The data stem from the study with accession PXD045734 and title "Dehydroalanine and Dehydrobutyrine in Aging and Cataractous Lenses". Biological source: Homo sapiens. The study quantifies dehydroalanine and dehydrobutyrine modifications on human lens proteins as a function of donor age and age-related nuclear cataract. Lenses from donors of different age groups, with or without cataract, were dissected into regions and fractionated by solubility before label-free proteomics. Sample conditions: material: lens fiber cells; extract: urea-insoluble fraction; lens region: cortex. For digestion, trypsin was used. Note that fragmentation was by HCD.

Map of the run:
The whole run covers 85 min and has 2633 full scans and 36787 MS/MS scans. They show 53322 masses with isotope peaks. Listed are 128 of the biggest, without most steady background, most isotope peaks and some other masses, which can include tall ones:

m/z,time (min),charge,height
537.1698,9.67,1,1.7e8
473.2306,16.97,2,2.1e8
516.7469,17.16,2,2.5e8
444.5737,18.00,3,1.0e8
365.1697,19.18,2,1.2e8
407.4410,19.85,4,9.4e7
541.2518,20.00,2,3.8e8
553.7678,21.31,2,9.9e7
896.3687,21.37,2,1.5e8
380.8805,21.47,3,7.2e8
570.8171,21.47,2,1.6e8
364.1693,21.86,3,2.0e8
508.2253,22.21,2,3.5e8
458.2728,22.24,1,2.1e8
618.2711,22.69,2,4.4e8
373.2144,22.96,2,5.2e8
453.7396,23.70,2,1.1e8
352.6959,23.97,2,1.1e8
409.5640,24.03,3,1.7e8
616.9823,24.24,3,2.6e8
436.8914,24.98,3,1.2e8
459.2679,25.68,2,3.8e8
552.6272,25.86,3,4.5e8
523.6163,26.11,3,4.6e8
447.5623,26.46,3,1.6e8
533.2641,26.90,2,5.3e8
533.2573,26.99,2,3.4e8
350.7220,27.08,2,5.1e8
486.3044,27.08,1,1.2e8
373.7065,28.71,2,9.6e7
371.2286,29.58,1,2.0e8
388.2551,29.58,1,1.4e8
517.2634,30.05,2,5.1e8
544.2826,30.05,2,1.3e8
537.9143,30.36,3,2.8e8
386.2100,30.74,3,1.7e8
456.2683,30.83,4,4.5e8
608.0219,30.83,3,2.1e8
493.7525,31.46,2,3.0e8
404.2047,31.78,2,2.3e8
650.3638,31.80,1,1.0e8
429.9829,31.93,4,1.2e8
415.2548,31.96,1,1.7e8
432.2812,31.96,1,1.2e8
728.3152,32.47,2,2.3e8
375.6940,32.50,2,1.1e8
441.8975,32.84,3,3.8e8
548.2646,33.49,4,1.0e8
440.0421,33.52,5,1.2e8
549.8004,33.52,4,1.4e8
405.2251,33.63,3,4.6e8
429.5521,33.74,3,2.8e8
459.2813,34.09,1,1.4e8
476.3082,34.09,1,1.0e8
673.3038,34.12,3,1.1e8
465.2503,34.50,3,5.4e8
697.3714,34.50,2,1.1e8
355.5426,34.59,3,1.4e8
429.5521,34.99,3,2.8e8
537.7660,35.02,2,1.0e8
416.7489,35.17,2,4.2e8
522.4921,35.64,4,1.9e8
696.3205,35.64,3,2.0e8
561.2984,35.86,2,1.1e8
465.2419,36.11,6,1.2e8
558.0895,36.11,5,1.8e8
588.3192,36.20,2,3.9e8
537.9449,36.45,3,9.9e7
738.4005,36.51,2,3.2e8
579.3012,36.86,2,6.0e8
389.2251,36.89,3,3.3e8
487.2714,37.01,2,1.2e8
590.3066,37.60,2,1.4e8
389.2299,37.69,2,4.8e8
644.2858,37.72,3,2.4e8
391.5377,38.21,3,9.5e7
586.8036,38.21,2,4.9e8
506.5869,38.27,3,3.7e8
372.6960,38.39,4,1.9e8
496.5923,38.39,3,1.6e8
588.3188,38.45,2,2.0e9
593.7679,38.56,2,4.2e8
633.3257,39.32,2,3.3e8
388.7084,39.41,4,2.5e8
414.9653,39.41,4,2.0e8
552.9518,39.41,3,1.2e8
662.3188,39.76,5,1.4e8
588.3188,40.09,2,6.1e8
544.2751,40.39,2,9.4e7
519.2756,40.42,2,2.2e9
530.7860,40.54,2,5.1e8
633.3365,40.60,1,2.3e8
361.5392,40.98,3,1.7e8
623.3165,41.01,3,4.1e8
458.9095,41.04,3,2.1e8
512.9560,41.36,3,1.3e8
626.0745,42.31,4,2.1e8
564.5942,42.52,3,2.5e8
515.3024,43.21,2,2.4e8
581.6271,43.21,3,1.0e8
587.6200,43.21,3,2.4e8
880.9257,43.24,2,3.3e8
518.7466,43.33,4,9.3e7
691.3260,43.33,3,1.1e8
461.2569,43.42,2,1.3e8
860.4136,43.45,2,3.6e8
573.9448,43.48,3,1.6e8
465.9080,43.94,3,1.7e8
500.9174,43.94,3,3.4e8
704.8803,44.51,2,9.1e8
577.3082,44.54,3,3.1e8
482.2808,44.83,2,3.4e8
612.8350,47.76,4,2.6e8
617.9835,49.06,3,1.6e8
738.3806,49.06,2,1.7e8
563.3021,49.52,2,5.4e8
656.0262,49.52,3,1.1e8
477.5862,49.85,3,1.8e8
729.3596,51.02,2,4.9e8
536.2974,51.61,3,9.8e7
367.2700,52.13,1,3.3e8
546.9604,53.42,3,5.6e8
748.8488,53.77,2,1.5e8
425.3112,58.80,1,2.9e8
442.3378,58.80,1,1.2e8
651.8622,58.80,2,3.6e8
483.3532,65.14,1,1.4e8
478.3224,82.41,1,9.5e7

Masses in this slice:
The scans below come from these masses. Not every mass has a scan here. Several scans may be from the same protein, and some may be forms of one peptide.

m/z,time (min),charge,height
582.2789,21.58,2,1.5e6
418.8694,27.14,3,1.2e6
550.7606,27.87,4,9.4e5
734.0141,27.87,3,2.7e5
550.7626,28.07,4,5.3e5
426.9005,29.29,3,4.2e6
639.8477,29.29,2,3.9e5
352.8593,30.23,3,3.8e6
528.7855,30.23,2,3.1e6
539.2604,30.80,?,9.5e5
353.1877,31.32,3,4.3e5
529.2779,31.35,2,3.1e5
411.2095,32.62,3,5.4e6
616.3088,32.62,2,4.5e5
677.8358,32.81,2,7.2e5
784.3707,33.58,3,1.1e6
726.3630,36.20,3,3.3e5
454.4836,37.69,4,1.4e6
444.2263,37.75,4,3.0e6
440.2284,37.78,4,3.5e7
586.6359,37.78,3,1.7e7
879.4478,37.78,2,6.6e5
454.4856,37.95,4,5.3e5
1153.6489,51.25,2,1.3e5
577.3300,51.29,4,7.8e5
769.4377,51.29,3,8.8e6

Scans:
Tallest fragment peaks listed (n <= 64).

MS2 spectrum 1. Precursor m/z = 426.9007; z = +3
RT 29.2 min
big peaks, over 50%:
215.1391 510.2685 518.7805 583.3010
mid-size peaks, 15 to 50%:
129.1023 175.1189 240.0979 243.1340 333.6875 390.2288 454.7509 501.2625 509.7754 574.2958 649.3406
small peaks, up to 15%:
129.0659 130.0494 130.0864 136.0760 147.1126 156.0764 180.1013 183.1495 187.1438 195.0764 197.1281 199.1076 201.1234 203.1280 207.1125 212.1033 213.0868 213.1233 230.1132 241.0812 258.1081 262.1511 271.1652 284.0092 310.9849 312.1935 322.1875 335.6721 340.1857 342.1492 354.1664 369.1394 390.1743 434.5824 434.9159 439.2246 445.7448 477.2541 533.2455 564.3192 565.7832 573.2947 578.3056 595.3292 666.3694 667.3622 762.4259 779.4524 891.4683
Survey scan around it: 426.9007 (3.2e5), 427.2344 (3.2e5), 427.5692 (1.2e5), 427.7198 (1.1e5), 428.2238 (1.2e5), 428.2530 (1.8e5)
Match: LEQEIATYRR (99%)
Fragment assignments: 136.0760 -> imm. Y | 175.1189 -> y1 | 215.1391 -> a2 | 230.1132 -> internal EQ-CO | 240.0979 -> internal EQ-H2O | 243.1340 -> b2 | 258.1081 -> internal EQ | 333.6875 -> y5^2 | 354.1664 -> b3-NH3 | 390.2288 -> y6^2 | 445.7448 -> y7-H2O^2 | 454.7509 -> y7^2 | 477.2541 -> y3-NH3 | 509.7754 -> y8-H2O^2 | 510.2685 -> y8-NH3^2 | 518.7805 -> y8^2 | 574.2958 -> y9-H2O^2 | 578.3056 -> y4-NH3 | 583.3010 -> y9^2 | 595.3292 -> y4 | 649.3406 -> y5-NH3 | 666.3694 -> y5 | 762.4259 -> y6-NH3 | 779.4524 -> y6 | 891.4683 -> y7-NH3

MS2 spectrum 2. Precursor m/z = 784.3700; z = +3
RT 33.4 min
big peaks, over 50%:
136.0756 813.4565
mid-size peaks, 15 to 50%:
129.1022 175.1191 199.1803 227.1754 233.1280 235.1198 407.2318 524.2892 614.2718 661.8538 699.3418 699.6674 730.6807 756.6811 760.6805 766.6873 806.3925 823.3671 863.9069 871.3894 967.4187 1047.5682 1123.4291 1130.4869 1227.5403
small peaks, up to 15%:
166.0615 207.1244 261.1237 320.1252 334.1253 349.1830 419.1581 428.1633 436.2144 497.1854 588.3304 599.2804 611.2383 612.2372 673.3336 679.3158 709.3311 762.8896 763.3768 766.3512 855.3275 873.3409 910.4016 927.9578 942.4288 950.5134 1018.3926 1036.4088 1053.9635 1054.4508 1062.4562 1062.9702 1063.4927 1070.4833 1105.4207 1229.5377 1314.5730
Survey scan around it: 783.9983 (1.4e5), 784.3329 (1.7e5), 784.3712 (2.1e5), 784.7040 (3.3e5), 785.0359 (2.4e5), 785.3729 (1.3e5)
Match: LLEGEDAHLSSQQASGQSYSSR via the M+1 peak (80%) or LLEGEDAHLSSQ[Deamidated]QASGQSYSSR (10%) or other (10%)
Fragment assignments for the first candidate: 136.0756 -> imm. Y | 175.1191 -> y1 | 199.1803 -> a2 | 227.1754 -> b2 | 349.1830 -> y3 | 599.2804 -> y5 | 709.3311 -> y6-H2O | 766.3512 -> y7-H2O | 871.3894 -> y8 | 942.4288 -> y9 | 1062.4562 -> y20^2 | 1070.4833 -> y10

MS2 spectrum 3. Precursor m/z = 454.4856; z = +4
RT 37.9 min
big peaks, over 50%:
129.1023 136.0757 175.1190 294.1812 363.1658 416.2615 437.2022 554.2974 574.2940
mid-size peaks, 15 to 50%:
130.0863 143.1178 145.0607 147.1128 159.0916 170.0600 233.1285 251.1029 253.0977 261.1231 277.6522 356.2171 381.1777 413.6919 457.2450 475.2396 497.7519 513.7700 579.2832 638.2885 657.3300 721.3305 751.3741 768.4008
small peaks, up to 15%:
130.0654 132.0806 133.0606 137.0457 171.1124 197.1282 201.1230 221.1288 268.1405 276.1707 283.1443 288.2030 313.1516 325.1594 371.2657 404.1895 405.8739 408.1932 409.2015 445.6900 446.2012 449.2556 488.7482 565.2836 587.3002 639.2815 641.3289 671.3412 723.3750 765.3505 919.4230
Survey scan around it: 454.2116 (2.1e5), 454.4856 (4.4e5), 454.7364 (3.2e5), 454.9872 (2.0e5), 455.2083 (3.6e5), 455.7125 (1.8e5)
Match: QRPSE[Carbamidomethyl]IKDYSPYFK (40%) or [Carbamidomethyl]-QRPSEIKDYSPYFK (15%) or other (45%)
Fragment assignments for the first candidate: 129.1023 -> y1-H2O | 130.0863 -> y1-NH3 | 136.0757 -> imm. Y | 147.1128 -> y1 | 268.1405 -> b2-NH3 | 276.1707 -> y2-H2O | 277.6522 -> y4^2 | 294.1812 -> y2 | 408.1932 -> internal PYF | 457.2450 -> y3 | 497.7519 -> b8-NH3^2 | 554.2974 -> y4 | 579.2832 -> b9-NH3^2 | 638.2885 -> b5-NH3 | 641.3289 -> y5 | 751.3741 -> b6-NH3 | 768.4008 -> b6 | 919.4230 -> y7

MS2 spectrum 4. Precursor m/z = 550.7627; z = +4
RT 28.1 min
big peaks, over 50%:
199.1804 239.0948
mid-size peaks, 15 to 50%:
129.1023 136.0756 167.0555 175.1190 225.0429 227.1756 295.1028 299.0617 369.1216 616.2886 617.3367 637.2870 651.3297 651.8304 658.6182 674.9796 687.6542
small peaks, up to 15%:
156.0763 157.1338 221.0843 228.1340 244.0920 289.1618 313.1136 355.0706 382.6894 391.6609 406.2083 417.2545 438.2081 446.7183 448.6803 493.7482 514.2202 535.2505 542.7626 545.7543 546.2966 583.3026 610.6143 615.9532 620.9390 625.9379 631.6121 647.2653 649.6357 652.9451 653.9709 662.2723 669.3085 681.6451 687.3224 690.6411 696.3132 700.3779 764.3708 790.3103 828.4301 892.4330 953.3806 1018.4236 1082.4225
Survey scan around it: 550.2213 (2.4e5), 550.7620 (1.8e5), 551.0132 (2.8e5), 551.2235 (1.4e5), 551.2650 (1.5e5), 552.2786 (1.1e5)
Match: ILNEM[Oxidation]RDQYEQM[Oxidation]AEKNR (99%)
Fragment assignments: 136.0756 -> imm. Y | 175.1190 -> y1 | 199.1804 -> a2 | 227.1756 -> b2 | 289.1618 -> y2 | 382.6894 -> y6^2 | 417.2545 -> y3 | 446.7183 -> y7^2 | 546.2966 -> y4 | 617.3367 -> y5 | 658.6182 -> y15^3 | 696.3132 -> y16^3 | 700.3779 -> y6-CH4SO | 764.3708 -> y6 | 828.4301 -> y7-CH4SO | 892.4330 -> y7

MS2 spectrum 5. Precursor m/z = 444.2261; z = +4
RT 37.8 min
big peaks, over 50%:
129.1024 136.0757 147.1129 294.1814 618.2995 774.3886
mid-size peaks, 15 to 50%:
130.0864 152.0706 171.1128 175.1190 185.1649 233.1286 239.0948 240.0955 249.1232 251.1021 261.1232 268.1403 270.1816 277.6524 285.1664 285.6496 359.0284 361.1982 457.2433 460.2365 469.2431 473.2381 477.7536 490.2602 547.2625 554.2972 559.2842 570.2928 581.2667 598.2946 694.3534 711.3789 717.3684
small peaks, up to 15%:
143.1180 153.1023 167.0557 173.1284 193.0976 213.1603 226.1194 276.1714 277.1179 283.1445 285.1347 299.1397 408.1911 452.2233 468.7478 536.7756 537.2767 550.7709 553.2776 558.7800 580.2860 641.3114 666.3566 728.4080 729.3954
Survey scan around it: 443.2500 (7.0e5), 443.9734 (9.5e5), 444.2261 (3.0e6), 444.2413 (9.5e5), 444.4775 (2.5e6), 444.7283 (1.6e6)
Match: QRPSEIKDYSP[Oxidation]YFK (70%) or other (30%)
Fragment assignments: 129.1024 -> y1-H2O | 130.0864 -> y1-NH3 | 136.0757 -> imm. Y | 147.1129 -> y1 | 268.1403 -> b2-NH3 | 276.1714 -> y2-H2O | 285.1664 -> b2 | 285.6496 -> y4^2 | 294.1814 -> y2 | 452.2233 -> b4-NH3 | 457.2433 -> y3 | 468.7478 -> b8-H2O^2 | 477.7536 -> b8^2 | 550.7709 -> b9-NH3^2 | 559.2842 -> b9^2 | 570.2928 -> y4 | 580.2860 -> b5-H2O | 581.2667 -> b5-NH3 | 598.2946 -> b5 | 694.3534 -> b6-NH3 | 711.3789 -> b6

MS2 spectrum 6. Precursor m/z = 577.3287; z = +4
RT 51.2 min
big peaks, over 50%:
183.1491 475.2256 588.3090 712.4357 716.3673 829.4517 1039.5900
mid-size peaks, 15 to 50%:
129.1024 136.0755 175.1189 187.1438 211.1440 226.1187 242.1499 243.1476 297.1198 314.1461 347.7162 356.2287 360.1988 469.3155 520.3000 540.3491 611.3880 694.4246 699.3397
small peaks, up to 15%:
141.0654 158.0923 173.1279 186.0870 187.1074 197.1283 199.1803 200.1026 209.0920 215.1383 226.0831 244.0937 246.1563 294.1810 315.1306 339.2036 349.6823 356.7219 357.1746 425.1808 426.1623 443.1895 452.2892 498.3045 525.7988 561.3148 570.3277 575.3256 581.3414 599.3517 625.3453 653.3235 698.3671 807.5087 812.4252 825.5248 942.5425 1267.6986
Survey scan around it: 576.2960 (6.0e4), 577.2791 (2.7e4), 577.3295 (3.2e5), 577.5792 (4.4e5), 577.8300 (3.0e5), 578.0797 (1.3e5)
Match: NKIIAATIENAQPILQIDNAR (99%)
Fragment assignments: 158.0923 -> y1-NH3 | 175.1189 -> y1 | 183.1491 -> internal PI-CO | 186.0870 -> internal NA | 187.1438 -> internal TI-CO | 197.1283 -> internal TI-H2O | 200.1026 -> internal AQ | 211.1440 -> internal PI | 215.1383 -> internal TI | 226.0831 -> internal EN-H2O | 226.1187 -> b2-NH3 | 242.1499 -> internal LQ | 243.1476 -> b2 | 244.0937 -> internal EN | 246.1563 -> y2 | 297.1198 -> internal ENA-H2O | 314.1461 -> internal NAQ | 315.1306 -> internal ENA | 339.2036 -> b3-NH3 | 347.7162 -> b7-H2O^2 | 349.6823 -> y6-H2O^2 | 356.2287 -> b3 | 356.7219 -> b7^2 | 357.1746 -> internal IEN | 360.1988 -> y3 | 443.1895 -> internal ENAQ | 452.2892 -> b4-NH3 | 469.3155 -> b4 | 475.2256 -> y4 | 520.3000 -> y9^2 | 525.7988 -> b10-H2O^2 | 540.3491 -> b5 | 561.3148 -> b11-H2O^2 | 570.3277 -> b11^2 | 575.3256 -> y10-H2O^2 | 588.3090 -> y5 | 611.3880 -> b6 | 625.3453 -> b12-H2O^2 | 694.4246 -> b7-H2O | 698.3671 -> y6-H2O | 699.3397 -> y6-NH3 | 712.4357 -> b7 | 716.3673 -> y6 | 807.5087 -> b8-H2O | 812.4252 -> y7-NH3 | 825.5248 -> b8 | 829.4517 -> y7 | 942.5425 -> y8 | 1039.5900 -> y9 | 1267.6986 -> b12

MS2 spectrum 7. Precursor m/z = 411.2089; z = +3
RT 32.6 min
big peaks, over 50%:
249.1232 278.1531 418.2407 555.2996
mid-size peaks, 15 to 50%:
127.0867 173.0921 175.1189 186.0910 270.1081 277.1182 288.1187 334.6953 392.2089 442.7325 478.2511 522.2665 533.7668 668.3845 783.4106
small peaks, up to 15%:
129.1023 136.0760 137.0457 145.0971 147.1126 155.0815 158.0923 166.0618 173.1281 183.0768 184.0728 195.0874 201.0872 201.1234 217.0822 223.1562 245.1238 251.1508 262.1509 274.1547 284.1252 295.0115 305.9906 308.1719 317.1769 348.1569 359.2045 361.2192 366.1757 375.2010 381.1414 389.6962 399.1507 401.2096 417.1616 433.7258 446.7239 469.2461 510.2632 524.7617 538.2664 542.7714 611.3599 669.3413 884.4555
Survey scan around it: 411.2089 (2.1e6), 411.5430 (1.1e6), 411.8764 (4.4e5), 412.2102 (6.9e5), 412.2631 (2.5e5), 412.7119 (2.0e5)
Match: FEATDLHGVSR (99%)
Fragment assignments: 145.0971 -> internal AT-CO | 155.0815 -> internal AT-H2O | 158.0923 -> y1-NH3 | 173.0921 -> internal AT | 175.1189 -> y1 | 183.0768 -> internal EA-H2O | 195.0874 -> internal HG | 201.0872 -> internal EA | 217.0822 -> internal TD | 223.1562 -> internal LH-CO | 245.1238 -> y2-NH3 | 249.1232 -> a2 | 251.1508 -> internal LH | 262.1509 -> y2 | 270.1081 -> internal ATD-H2O | 277.1182 -> b2 | 278.1531 -> y5^2 | 288.1187 -> internal ATD | 308.1719 -> internal LHG | 334.6953 -> y6^2 | 348.1569 -> b3 | 361.2192 -> y3 | 366.1757 -> internal DLH | 392.2089 -> y7^2 | 401.2096 -> y4-NH3 | 417.1616 -> internal EATD | 418.2407 -> y4 | 433.7258 -> y8-H2O^2 | 442.7325 -> y8^2 | 469.2461 -> y9-H2O^2 | 478.2511 -> y9^2 | 533.7668 -> y10-H2O^2 | 542.7714 -> y10^2 | 555.2996 -> y5 | 668.3845 -> y6 | 783.4106 -> y7 | 884.4555 -> y8

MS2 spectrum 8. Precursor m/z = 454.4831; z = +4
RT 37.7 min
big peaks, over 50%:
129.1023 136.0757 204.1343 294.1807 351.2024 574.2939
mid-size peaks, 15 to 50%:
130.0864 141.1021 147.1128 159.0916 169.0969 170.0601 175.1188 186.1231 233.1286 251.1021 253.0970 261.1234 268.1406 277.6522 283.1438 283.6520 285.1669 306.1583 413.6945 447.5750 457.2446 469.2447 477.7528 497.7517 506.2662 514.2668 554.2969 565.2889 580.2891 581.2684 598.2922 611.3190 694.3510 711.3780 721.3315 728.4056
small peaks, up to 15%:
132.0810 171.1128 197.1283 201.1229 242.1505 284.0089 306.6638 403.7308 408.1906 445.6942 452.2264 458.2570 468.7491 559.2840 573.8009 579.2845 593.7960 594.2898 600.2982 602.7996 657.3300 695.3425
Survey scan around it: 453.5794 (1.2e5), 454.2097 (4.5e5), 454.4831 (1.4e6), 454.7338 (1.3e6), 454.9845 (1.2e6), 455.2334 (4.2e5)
Match: no peptide assigned

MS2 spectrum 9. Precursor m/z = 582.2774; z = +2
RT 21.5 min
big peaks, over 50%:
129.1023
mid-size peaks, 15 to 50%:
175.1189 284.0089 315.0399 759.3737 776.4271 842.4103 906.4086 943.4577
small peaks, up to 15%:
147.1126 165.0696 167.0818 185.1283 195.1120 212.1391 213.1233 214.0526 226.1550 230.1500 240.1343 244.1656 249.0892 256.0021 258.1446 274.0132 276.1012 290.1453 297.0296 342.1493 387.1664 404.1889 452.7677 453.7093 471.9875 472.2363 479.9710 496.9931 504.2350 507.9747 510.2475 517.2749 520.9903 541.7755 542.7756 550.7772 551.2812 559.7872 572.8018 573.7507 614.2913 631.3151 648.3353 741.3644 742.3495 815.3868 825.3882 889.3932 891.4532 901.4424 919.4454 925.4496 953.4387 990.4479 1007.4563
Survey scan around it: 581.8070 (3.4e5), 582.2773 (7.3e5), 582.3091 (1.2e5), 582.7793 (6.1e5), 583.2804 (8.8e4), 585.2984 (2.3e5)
Match: [Carbamidomethyl]-VTM[Oxidation]QNLNDR (85%) or other (15%)
Fragment assignments: 129.1023 -> a1 | 175.1189 -> y1 | 230.1500 -> a2 | 240.1343 -> b2-H2O | 249.0892 -> internal TM[Oxidation] | 258.1446 -> b2 | 276.1012 -> internal M[Oxidation]Q | 290.1453 -> y2 | 387.1664 -> b3-H2O | 404.1889 -> y3 | 453.7093 -> y7^2 | 472.2363 -> y8-CH4SO^2 | 504.2350 -> y8^2 | 517.2749 -> y4 | 614.2913 -> y5-NH3 | 631.3151 -> y5 | 741.3644 -> y6-H2O | 742.3495 -> b6-H2O | 759.3737 -> y6 | 842.4103 -> y7-CH4SO | 906.4086 -> y7 | 943.4577 -> y8-CH4SO | 1007.4563 -> y8

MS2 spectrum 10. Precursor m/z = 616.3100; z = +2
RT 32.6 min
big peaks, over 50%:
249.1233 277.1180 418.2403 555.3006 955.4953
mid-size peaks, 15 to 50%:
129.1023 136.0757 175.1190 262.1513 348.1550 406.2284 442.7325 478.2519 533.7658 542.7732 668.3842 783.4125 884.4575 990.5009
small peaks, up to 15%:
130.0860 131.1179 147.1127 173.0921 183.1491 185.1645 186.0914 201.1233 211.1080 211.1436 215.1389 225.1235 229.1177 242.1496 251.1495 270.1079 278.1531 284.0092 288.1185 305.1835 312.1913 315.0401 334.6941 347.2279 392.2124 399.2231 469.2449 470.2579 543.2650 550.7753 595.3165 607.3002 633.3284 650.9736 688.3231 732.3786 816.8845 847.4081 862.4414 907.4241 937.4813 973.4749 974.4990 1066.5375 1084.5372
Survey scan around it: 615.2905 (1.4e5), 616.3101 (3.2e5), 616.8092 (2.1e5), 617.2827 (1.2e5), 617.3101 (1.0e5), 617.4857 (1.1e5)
The same neutral mass as scan 7, at another charge and at about the same time. Shared peaks include that scan's y6, y6^2, y7, y7^2, y8, y8^2, y9^2 and y10^2.
Match: FEATDLHGVSR (99%)
Fragment assignments: 173.0921 -> internal AT | 175.1190 -> y1 | 201.1233 -> internal DL-CO | 229.1177 -> internal DL | 249.1233 -> a2 | 251.1495 -> internal LH | 262.1513 -> y2 | 270.1079 -> internal ATD-H2O | 277.1180 -> b2 | 278.1531 -> y5^2 | 288.1185 -> internal ATD | 334.6941 -> y6^2 | 348.1550 -> b3 | 392.2124 -> y7^2 | 418.2403 -> y4 | 442.7325 -> y8^2 | 469.2449 -> y9-H2O^2 | 478.2519 -> y9^2 | 533.7658 -> y10-H2O^2 | 542.7732 -> y10^2 | 555.3006 -> y5 | 607.3002 -> parent-H2O^2 | 668.3842 -> y6 | 783.4125 -> y7 | 884.4575 -> y8 | 937.4813 -> y9-H2O | 955.4953 -> y9 | 1084.5372 -> y10

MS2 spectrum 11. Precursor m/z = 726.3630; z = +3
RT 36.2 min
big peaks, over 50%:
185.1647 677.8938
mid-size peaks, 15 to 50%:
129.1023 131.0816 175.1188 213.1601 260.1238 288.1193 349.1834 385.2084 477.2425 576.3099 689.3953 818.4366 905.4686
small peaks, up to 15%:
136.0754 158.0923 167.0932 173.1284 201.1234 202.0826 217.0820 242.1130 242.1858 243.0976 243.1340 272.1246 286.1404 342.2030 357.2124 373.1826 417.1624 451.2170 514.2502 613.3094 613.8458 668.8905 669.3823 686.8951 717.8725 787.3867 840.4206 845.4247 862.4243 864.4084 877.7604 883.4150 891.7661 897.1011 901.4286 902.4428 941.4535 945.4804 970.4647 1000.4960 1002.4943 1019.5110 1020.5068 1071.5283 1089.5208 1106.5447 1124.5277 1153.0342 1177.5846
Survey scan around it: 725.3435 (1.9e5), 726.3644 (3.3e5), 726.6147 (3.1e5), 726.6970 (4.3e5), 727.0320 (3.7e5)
Match: [Carbamidomethyl]-TEELNKEVASNSELVQSSR (60%) or TE[Carbamidomethyl]ELNKEVASNSELVQSSR (15%) or other (25%)
Fragment assignments for the first candidate: 131.0816 -> a1 | 158.0923 -> y1-NH3 | 175.1188 -> y1 | 185.1647 -> internal LV-CO | 202.0826 -> internal SN | 213.1601 -> internal LV | 217.0820 -> internal SE | 243.1340 -> internal EL | 260.1238 -> a2 | 288.1193 -> b2 | 342.2030 -> internal ELV | 349.1834 -> y3 | 357.2124 -> internal KEV | 417.1624 -> b3 | 451.2170 -> b7^2 | 477.2425 -> y4 | 576.3099 -> y5 | 689.3953 -> y6 | 818.4366 -> y7 | 883.4150 -> b7-H2O | 901.4286 -> b7 | 905.4686 -> y8 | 945.4804 -> y17^2 | 1000.4960 -> b8 | 1002.4943 -> y9-NH3 | 1019.5110 -> y9 | 1020.5068 -> y9+i | 1071.5283 -> b9 | 1089.5208 -> y10-NH3 | 1106.5447 -> y10 | 1177.5846 -> y11

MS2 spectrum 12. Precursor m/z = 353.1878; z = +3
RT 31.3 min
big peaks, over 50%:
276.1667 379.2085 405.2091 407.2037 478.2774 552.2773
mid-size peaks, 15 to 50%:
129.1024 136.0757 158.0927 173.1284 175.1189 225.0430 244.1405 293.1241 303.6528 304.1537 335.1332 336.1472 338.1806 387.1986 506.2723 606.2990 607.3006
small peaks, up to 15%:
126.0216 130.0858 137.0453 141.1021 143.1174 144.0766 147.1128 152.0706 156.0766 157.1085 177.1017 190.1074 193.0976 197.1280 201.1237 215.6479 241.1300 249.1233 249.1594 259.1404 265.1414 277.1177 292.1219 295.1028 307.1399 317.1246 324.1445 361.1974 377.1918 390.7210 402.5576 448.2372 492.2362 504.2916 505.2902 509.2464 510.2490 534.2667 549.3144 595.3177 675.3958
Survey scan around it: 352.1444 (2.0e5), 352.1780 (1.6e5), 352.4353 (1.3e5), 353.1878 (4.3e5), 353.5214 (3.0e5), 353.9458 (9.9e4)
Match: RSYVFQ[Deamidated]TR (99%)
Fragment assignments: 136.0757 -> imm. Y | 157.1085 -> y1-H2O | 158.0927 -> y1-NH3 | 175.1189 -> y1 | 244.1405 -> b2 | 249.1233 -> internal FQ[Deamidated]-CO | 259.1404 -> y2-NH3 | 276.1667 -> y2 | 277.1177 -> internal FQ[Deamidated] | 379.2085 -> a3 | 387.1986 -> y3-H2O | 405.2091 -> y3 | 407.2037 -> b3 | 478.2774 -> a4 | 506.2723 -> b4 | 534.2667 -> y4-H2O | 552.2773 -> y4

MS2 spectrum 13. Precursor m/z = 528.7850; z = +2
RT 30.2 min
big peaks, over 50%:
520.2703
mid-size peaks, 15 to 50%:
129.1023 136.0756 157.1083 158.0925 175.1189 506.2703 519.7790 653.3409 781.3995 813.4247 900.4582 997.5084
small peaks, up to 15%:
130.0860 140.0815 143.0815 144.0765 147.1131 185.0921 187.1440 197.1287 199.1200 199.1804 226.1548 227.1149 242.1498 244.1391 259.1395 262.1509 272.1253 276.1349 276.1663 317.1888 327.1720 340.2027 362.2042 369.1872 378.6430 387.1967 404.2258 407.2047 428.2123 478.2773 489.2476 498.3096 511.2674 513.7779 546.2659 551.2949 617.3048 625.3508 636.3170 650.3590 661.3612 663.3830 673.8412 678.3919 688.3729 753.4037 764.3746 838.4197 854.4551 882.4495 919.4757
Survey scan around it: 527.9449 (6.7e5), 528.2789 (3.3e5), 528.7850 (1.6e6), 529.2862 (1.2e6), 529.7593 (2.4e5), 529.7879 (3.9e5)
Relative to scan 12, this peptide measures about 0.99 Da lighter. The peaks in common include that scan's b2, b3, b4, y1 and y2. Shifted by that mass: that scan's y3 to 404.2258, y4 to 551.2949.
Match: RSYVFQTR (99%)
Fragment assignments: 136.0756 -> imm. Y | 157.1083 -> y1-H2O | 158.0925 -> y1-NH3 | 175.1189 -> y1 | 227.1149 -> b2-NH3 | 244.1391 -> b2 | 259.1395 -> y2-NH3 | 276.1349 -> internal FQ | 276.1663 -> y2 | 327.1720 -> b5^2 | 387.1967 -> y3-NH3 | 404.2258 -> y3 | 407.2047 -> b3 | 478.2773 -> a4 | 489.2476 -> b4-NH3 | 506.2703 -> b4 | 519.7790 -> parent-H2O^2 | 520.2703 -> parent-NH3^2 | 551.2949 -> y4 | 636.3170 -> b5-NH3 | 650.3590 -> y5 | 653.3409 -> b5 | 753.4037 -> a6 | 764.3746 -> b6-NH3 | 781.3995 -> b6 | 813.4247 -> y6 | 854.4551 -> a7 | 882.4495 -> b7 | 900.4582 -> y7

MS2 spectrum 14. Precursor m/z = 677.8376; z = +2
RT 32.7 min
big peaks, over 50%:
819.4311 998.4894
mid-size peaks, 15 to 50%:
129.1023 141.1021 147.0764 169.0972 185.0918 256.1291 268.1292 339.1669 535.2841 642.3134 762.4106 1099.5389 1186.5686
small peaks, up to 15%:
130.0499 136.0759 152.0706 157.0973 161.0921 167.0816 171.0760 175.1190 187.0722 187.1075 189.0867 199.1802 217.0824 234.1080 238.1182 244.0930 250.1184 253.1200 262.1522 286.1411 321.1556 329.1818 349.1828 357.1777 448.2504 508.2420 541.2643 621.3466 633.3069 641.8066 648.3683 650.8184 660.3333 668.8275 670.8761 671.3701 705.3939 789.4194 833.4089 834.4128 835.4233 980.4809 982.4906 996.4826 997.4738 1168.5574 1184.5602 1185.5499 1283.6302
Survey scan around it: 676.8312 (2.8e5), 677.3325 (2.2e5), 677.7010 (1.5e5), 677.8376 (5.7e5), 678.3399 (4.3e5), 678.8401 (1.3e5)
Match: none found

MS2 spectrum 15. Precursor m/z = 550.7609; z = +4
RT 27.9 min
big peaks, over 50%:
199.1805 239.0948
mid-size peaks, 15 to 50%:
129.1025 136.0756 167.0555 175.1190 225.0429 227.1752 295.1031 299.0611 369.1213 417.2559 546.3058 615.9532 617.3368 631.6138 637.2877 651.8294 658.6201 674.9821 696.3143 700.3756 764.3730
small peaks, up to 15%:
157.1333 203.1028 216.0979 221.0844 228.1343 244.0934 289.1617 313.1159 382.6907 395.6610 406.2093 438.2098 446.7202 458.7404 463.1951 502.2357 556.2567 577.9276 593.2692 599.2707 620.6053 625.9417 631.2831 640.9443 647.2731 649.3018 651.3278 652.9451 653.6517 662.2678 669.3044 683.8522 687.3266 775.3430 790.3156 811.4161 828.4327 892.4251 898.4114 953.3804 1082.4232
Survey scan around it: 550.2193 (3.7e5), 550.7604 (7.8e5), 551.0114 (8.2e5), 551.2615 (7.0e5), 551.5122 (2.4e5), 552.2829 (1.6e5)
Same precursor as scan 4 and at about the same time. Shared peaks include that scan's y3, y5, y6, y6^2, y7, y7^2, y15^3 and y16^3.
Match: ILNEM[Oxidation]RDQYEQM[Oxidation]AEKNR (99%)
Fragment assignments: 136.0756 -> imm. Y | 175.1190 -> y1 | 199.1805 -> a2 | 227.1752 -> b2 | 289.1617 -> y2 | 382.6907 -> y6^2 | 417.2559 -> y3 | 446.7202 -> y7^2 | 502.2357 -> y8-H2O^2 | 617.3368 -> y5 | 620.6053 -> y14^3 | 658.6201 -> y15^3 | 696.3143 -> y16^3 | 700.3756 -> y6-CH4SO | 764.3730 -> y6 | 828.4327 -> y7-CH4SO | 892.4251 -> y7

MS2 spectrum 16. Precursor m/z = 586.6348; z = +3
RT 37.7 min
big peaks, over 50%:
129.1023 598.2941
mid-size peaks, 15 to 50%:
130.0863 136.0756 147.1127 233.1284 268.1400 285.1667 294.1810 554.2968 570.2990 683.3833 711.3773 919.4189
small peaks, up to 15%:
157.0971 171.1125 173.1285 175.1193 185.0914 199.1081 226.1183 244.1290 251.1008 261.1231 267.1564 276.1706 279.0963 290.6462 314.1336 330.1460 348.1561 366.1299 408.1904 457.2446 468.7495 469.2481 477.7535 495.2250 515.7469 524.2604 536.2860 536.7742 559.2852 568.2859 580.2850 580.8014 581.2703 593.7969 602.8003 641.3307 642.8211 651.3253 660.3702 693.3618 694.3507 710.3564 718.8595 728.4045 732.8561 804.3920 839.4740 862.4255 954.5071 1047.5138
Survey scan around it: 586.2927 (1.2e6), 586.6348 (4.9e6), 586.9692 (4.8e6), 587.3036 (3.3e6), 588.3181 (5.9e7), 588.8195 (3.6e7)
Match: QRPSEIKDYSPYFK (99%)
Fragment assignments: 129.1023 -> y1-H2O | 130.0863 -> y1-NH3 | 136.0756 -> imm. Y | 147.1127 -> y1 | 157.0971 -> internal PS-CO | 185.0914 -> internal PS | 233.1284 -> internal PY-CO | 244.1290 -> internal KD | 251.1008 -> internal YS | 261.1231 -> internal PY | 267.1564 -> b2-H2O | 268.1400 -> b2-NH3 | 276.1706 -> y2-H2O | 279.0963 -> internal DY | 285.1667 -> b2 | 290.6462 -> b5-H2O^2 | 294.1810 -> y2 | 314.1336 -> internal PSE | 330.1460 -> internal YSP-H2O | 348.1561 -> internal YSP | 366.1299 -> internal DYS | 408.1904 -> internal PYF | 457.2446 -> y3 | 468.7495 -> b8-H2O^2 | 469.2481 -> b4 | 477.7535 -> b8^2 | 495.2250 -> internal SPYF | 515.7469 -> y8-NH3^2 | 524.2604 -> y8^2 | 536.2860 -> y4-H2O | 554.2968 -> y4 | 559.2852 -> b9^2 | 570.2990 -> a5 | 580.2850 -> b5-H2O | 580.8014 -> y9^2 | 581.2703 -> b5-NH3 | 593.7969 -> b10-H2O^2 | 598.2941 -> b5 | 602.8003 -> b10^2 | 641.3307 -> y5 | 651.3253 -> b11^2 | 683.3833 -> a6 | 693.3618 -> b6-H2O | 694.3507 -> b6-NH3 | 711.3773 -> b6 | 732.8561 -> b12^2 | 804.3920 -> y6 | 839.4740 -> b7 | 919.4189 -> y7 | 954.5071 -> b8 | 1047.5138 -> y8

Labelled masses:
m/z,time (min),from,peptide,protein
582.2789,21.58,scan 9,[Carbamidomethyl]-VTM[Oxidation]QNLNDR,"KRT16 (or a close relative), a contaminant"
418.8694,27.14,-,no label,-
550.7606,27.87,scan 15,ILNEM[Oxidation]RDQYEQM[Oxidation]AEKNR,"KRT16 (or a close relative), a contaminant"
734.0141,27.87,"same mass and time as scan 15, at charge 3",ILNEM[Oxidation]RDQYEQM[Oxidation]AEKNR,"KRT16 (or a close relative), a contaminant"
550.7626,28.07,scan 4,ILNEM[Oxidation]RDQYEQM[Oxidation]AEKNR,"KRT16 (or a close relative), a contaminant"
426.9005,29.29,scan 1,LEQEIATYRR,"KRT16 (or a close relative), a contaminant"
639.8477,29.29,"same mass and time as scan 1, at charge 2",LEQEIATYRR,"KRT16 (or a close relative), a contaminant"
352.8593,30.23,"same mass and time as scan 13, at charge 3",RSYVFQTR,BFSP1
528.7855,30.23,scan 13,RSYVFQTR,BFSP1
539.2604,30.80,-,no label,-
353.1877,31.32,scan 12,RSYVFQ[Deamidated]TR,BFSP1
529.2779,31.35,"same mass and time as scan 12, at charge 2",RSYVFQ[Deamidated]TR,BFSP1
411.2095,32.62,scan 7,FEATDLHGVSR,LGSN
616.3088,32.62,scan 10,FEATDLHGVSR,LGSN
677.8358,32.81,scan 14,no label,-
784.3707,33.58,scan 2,LLEGEDAHLSSQQASGQSYSSR via the M+1 peak (uncertain),"KRT16 (or a close relative), a contaminant"
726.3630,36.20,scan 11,[Carbamidomethyl]-TEELNKEVASNSELVQSSR (uncertain),"KRT16 (or a close relative), a contaminant, if the peptide is right"
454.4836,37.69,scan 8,no label,-
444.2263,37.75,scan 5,QRPSEIKDYSP[Oxidation]YFK (uncertain),"KRT16 (or a close relative), a contaminant, if the peptide is right"
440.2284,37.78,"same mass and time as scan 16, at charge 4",QRPSEIKDYSPYFK,"KRT16 (or a close relative), a contaminant"
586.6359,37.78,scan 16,QRPSEIKDYSPYFK,"KRT16 (or a close relative), a contaminant"
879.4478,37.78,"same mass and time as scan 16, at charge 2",QRPSEIKDYSPYFK,"KRT16 (or a close relative), a contaminant"
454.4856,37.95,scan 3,QRPSE[Carbamidomethyl]IKDYSPYFK (only a guess),"KRT16 (or a close relative), a contaminant, if the peptide is right"
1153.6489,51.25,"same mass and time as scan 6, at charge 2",NKIIAATIENAQPILQIDNAR,"KRT16 (or a close relative), a contaminant"
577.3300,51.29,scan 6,NKIIAATIENAQPILQIDNAR,"KRT16 (or a close relative), a contaminant"
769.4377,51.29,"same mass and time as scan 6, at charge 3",NKIIAATIENAQPILQIDNAR,"KRT16 (or a close relative), a contaminant"

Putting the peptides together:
- Scans 1, 2, 4, 6, 9, 15 and 16: 6 peptides of Keratin, type I cytoskeletal 16 (KRT16, P08779), a common contaminant. These scans cover residues 119-127, 156-169, 176-196, 285-301 and 410-441 of its 473 residues. 2 of the peptides could also come from a close relative. Scans 3, 5 and 11 may belong here too.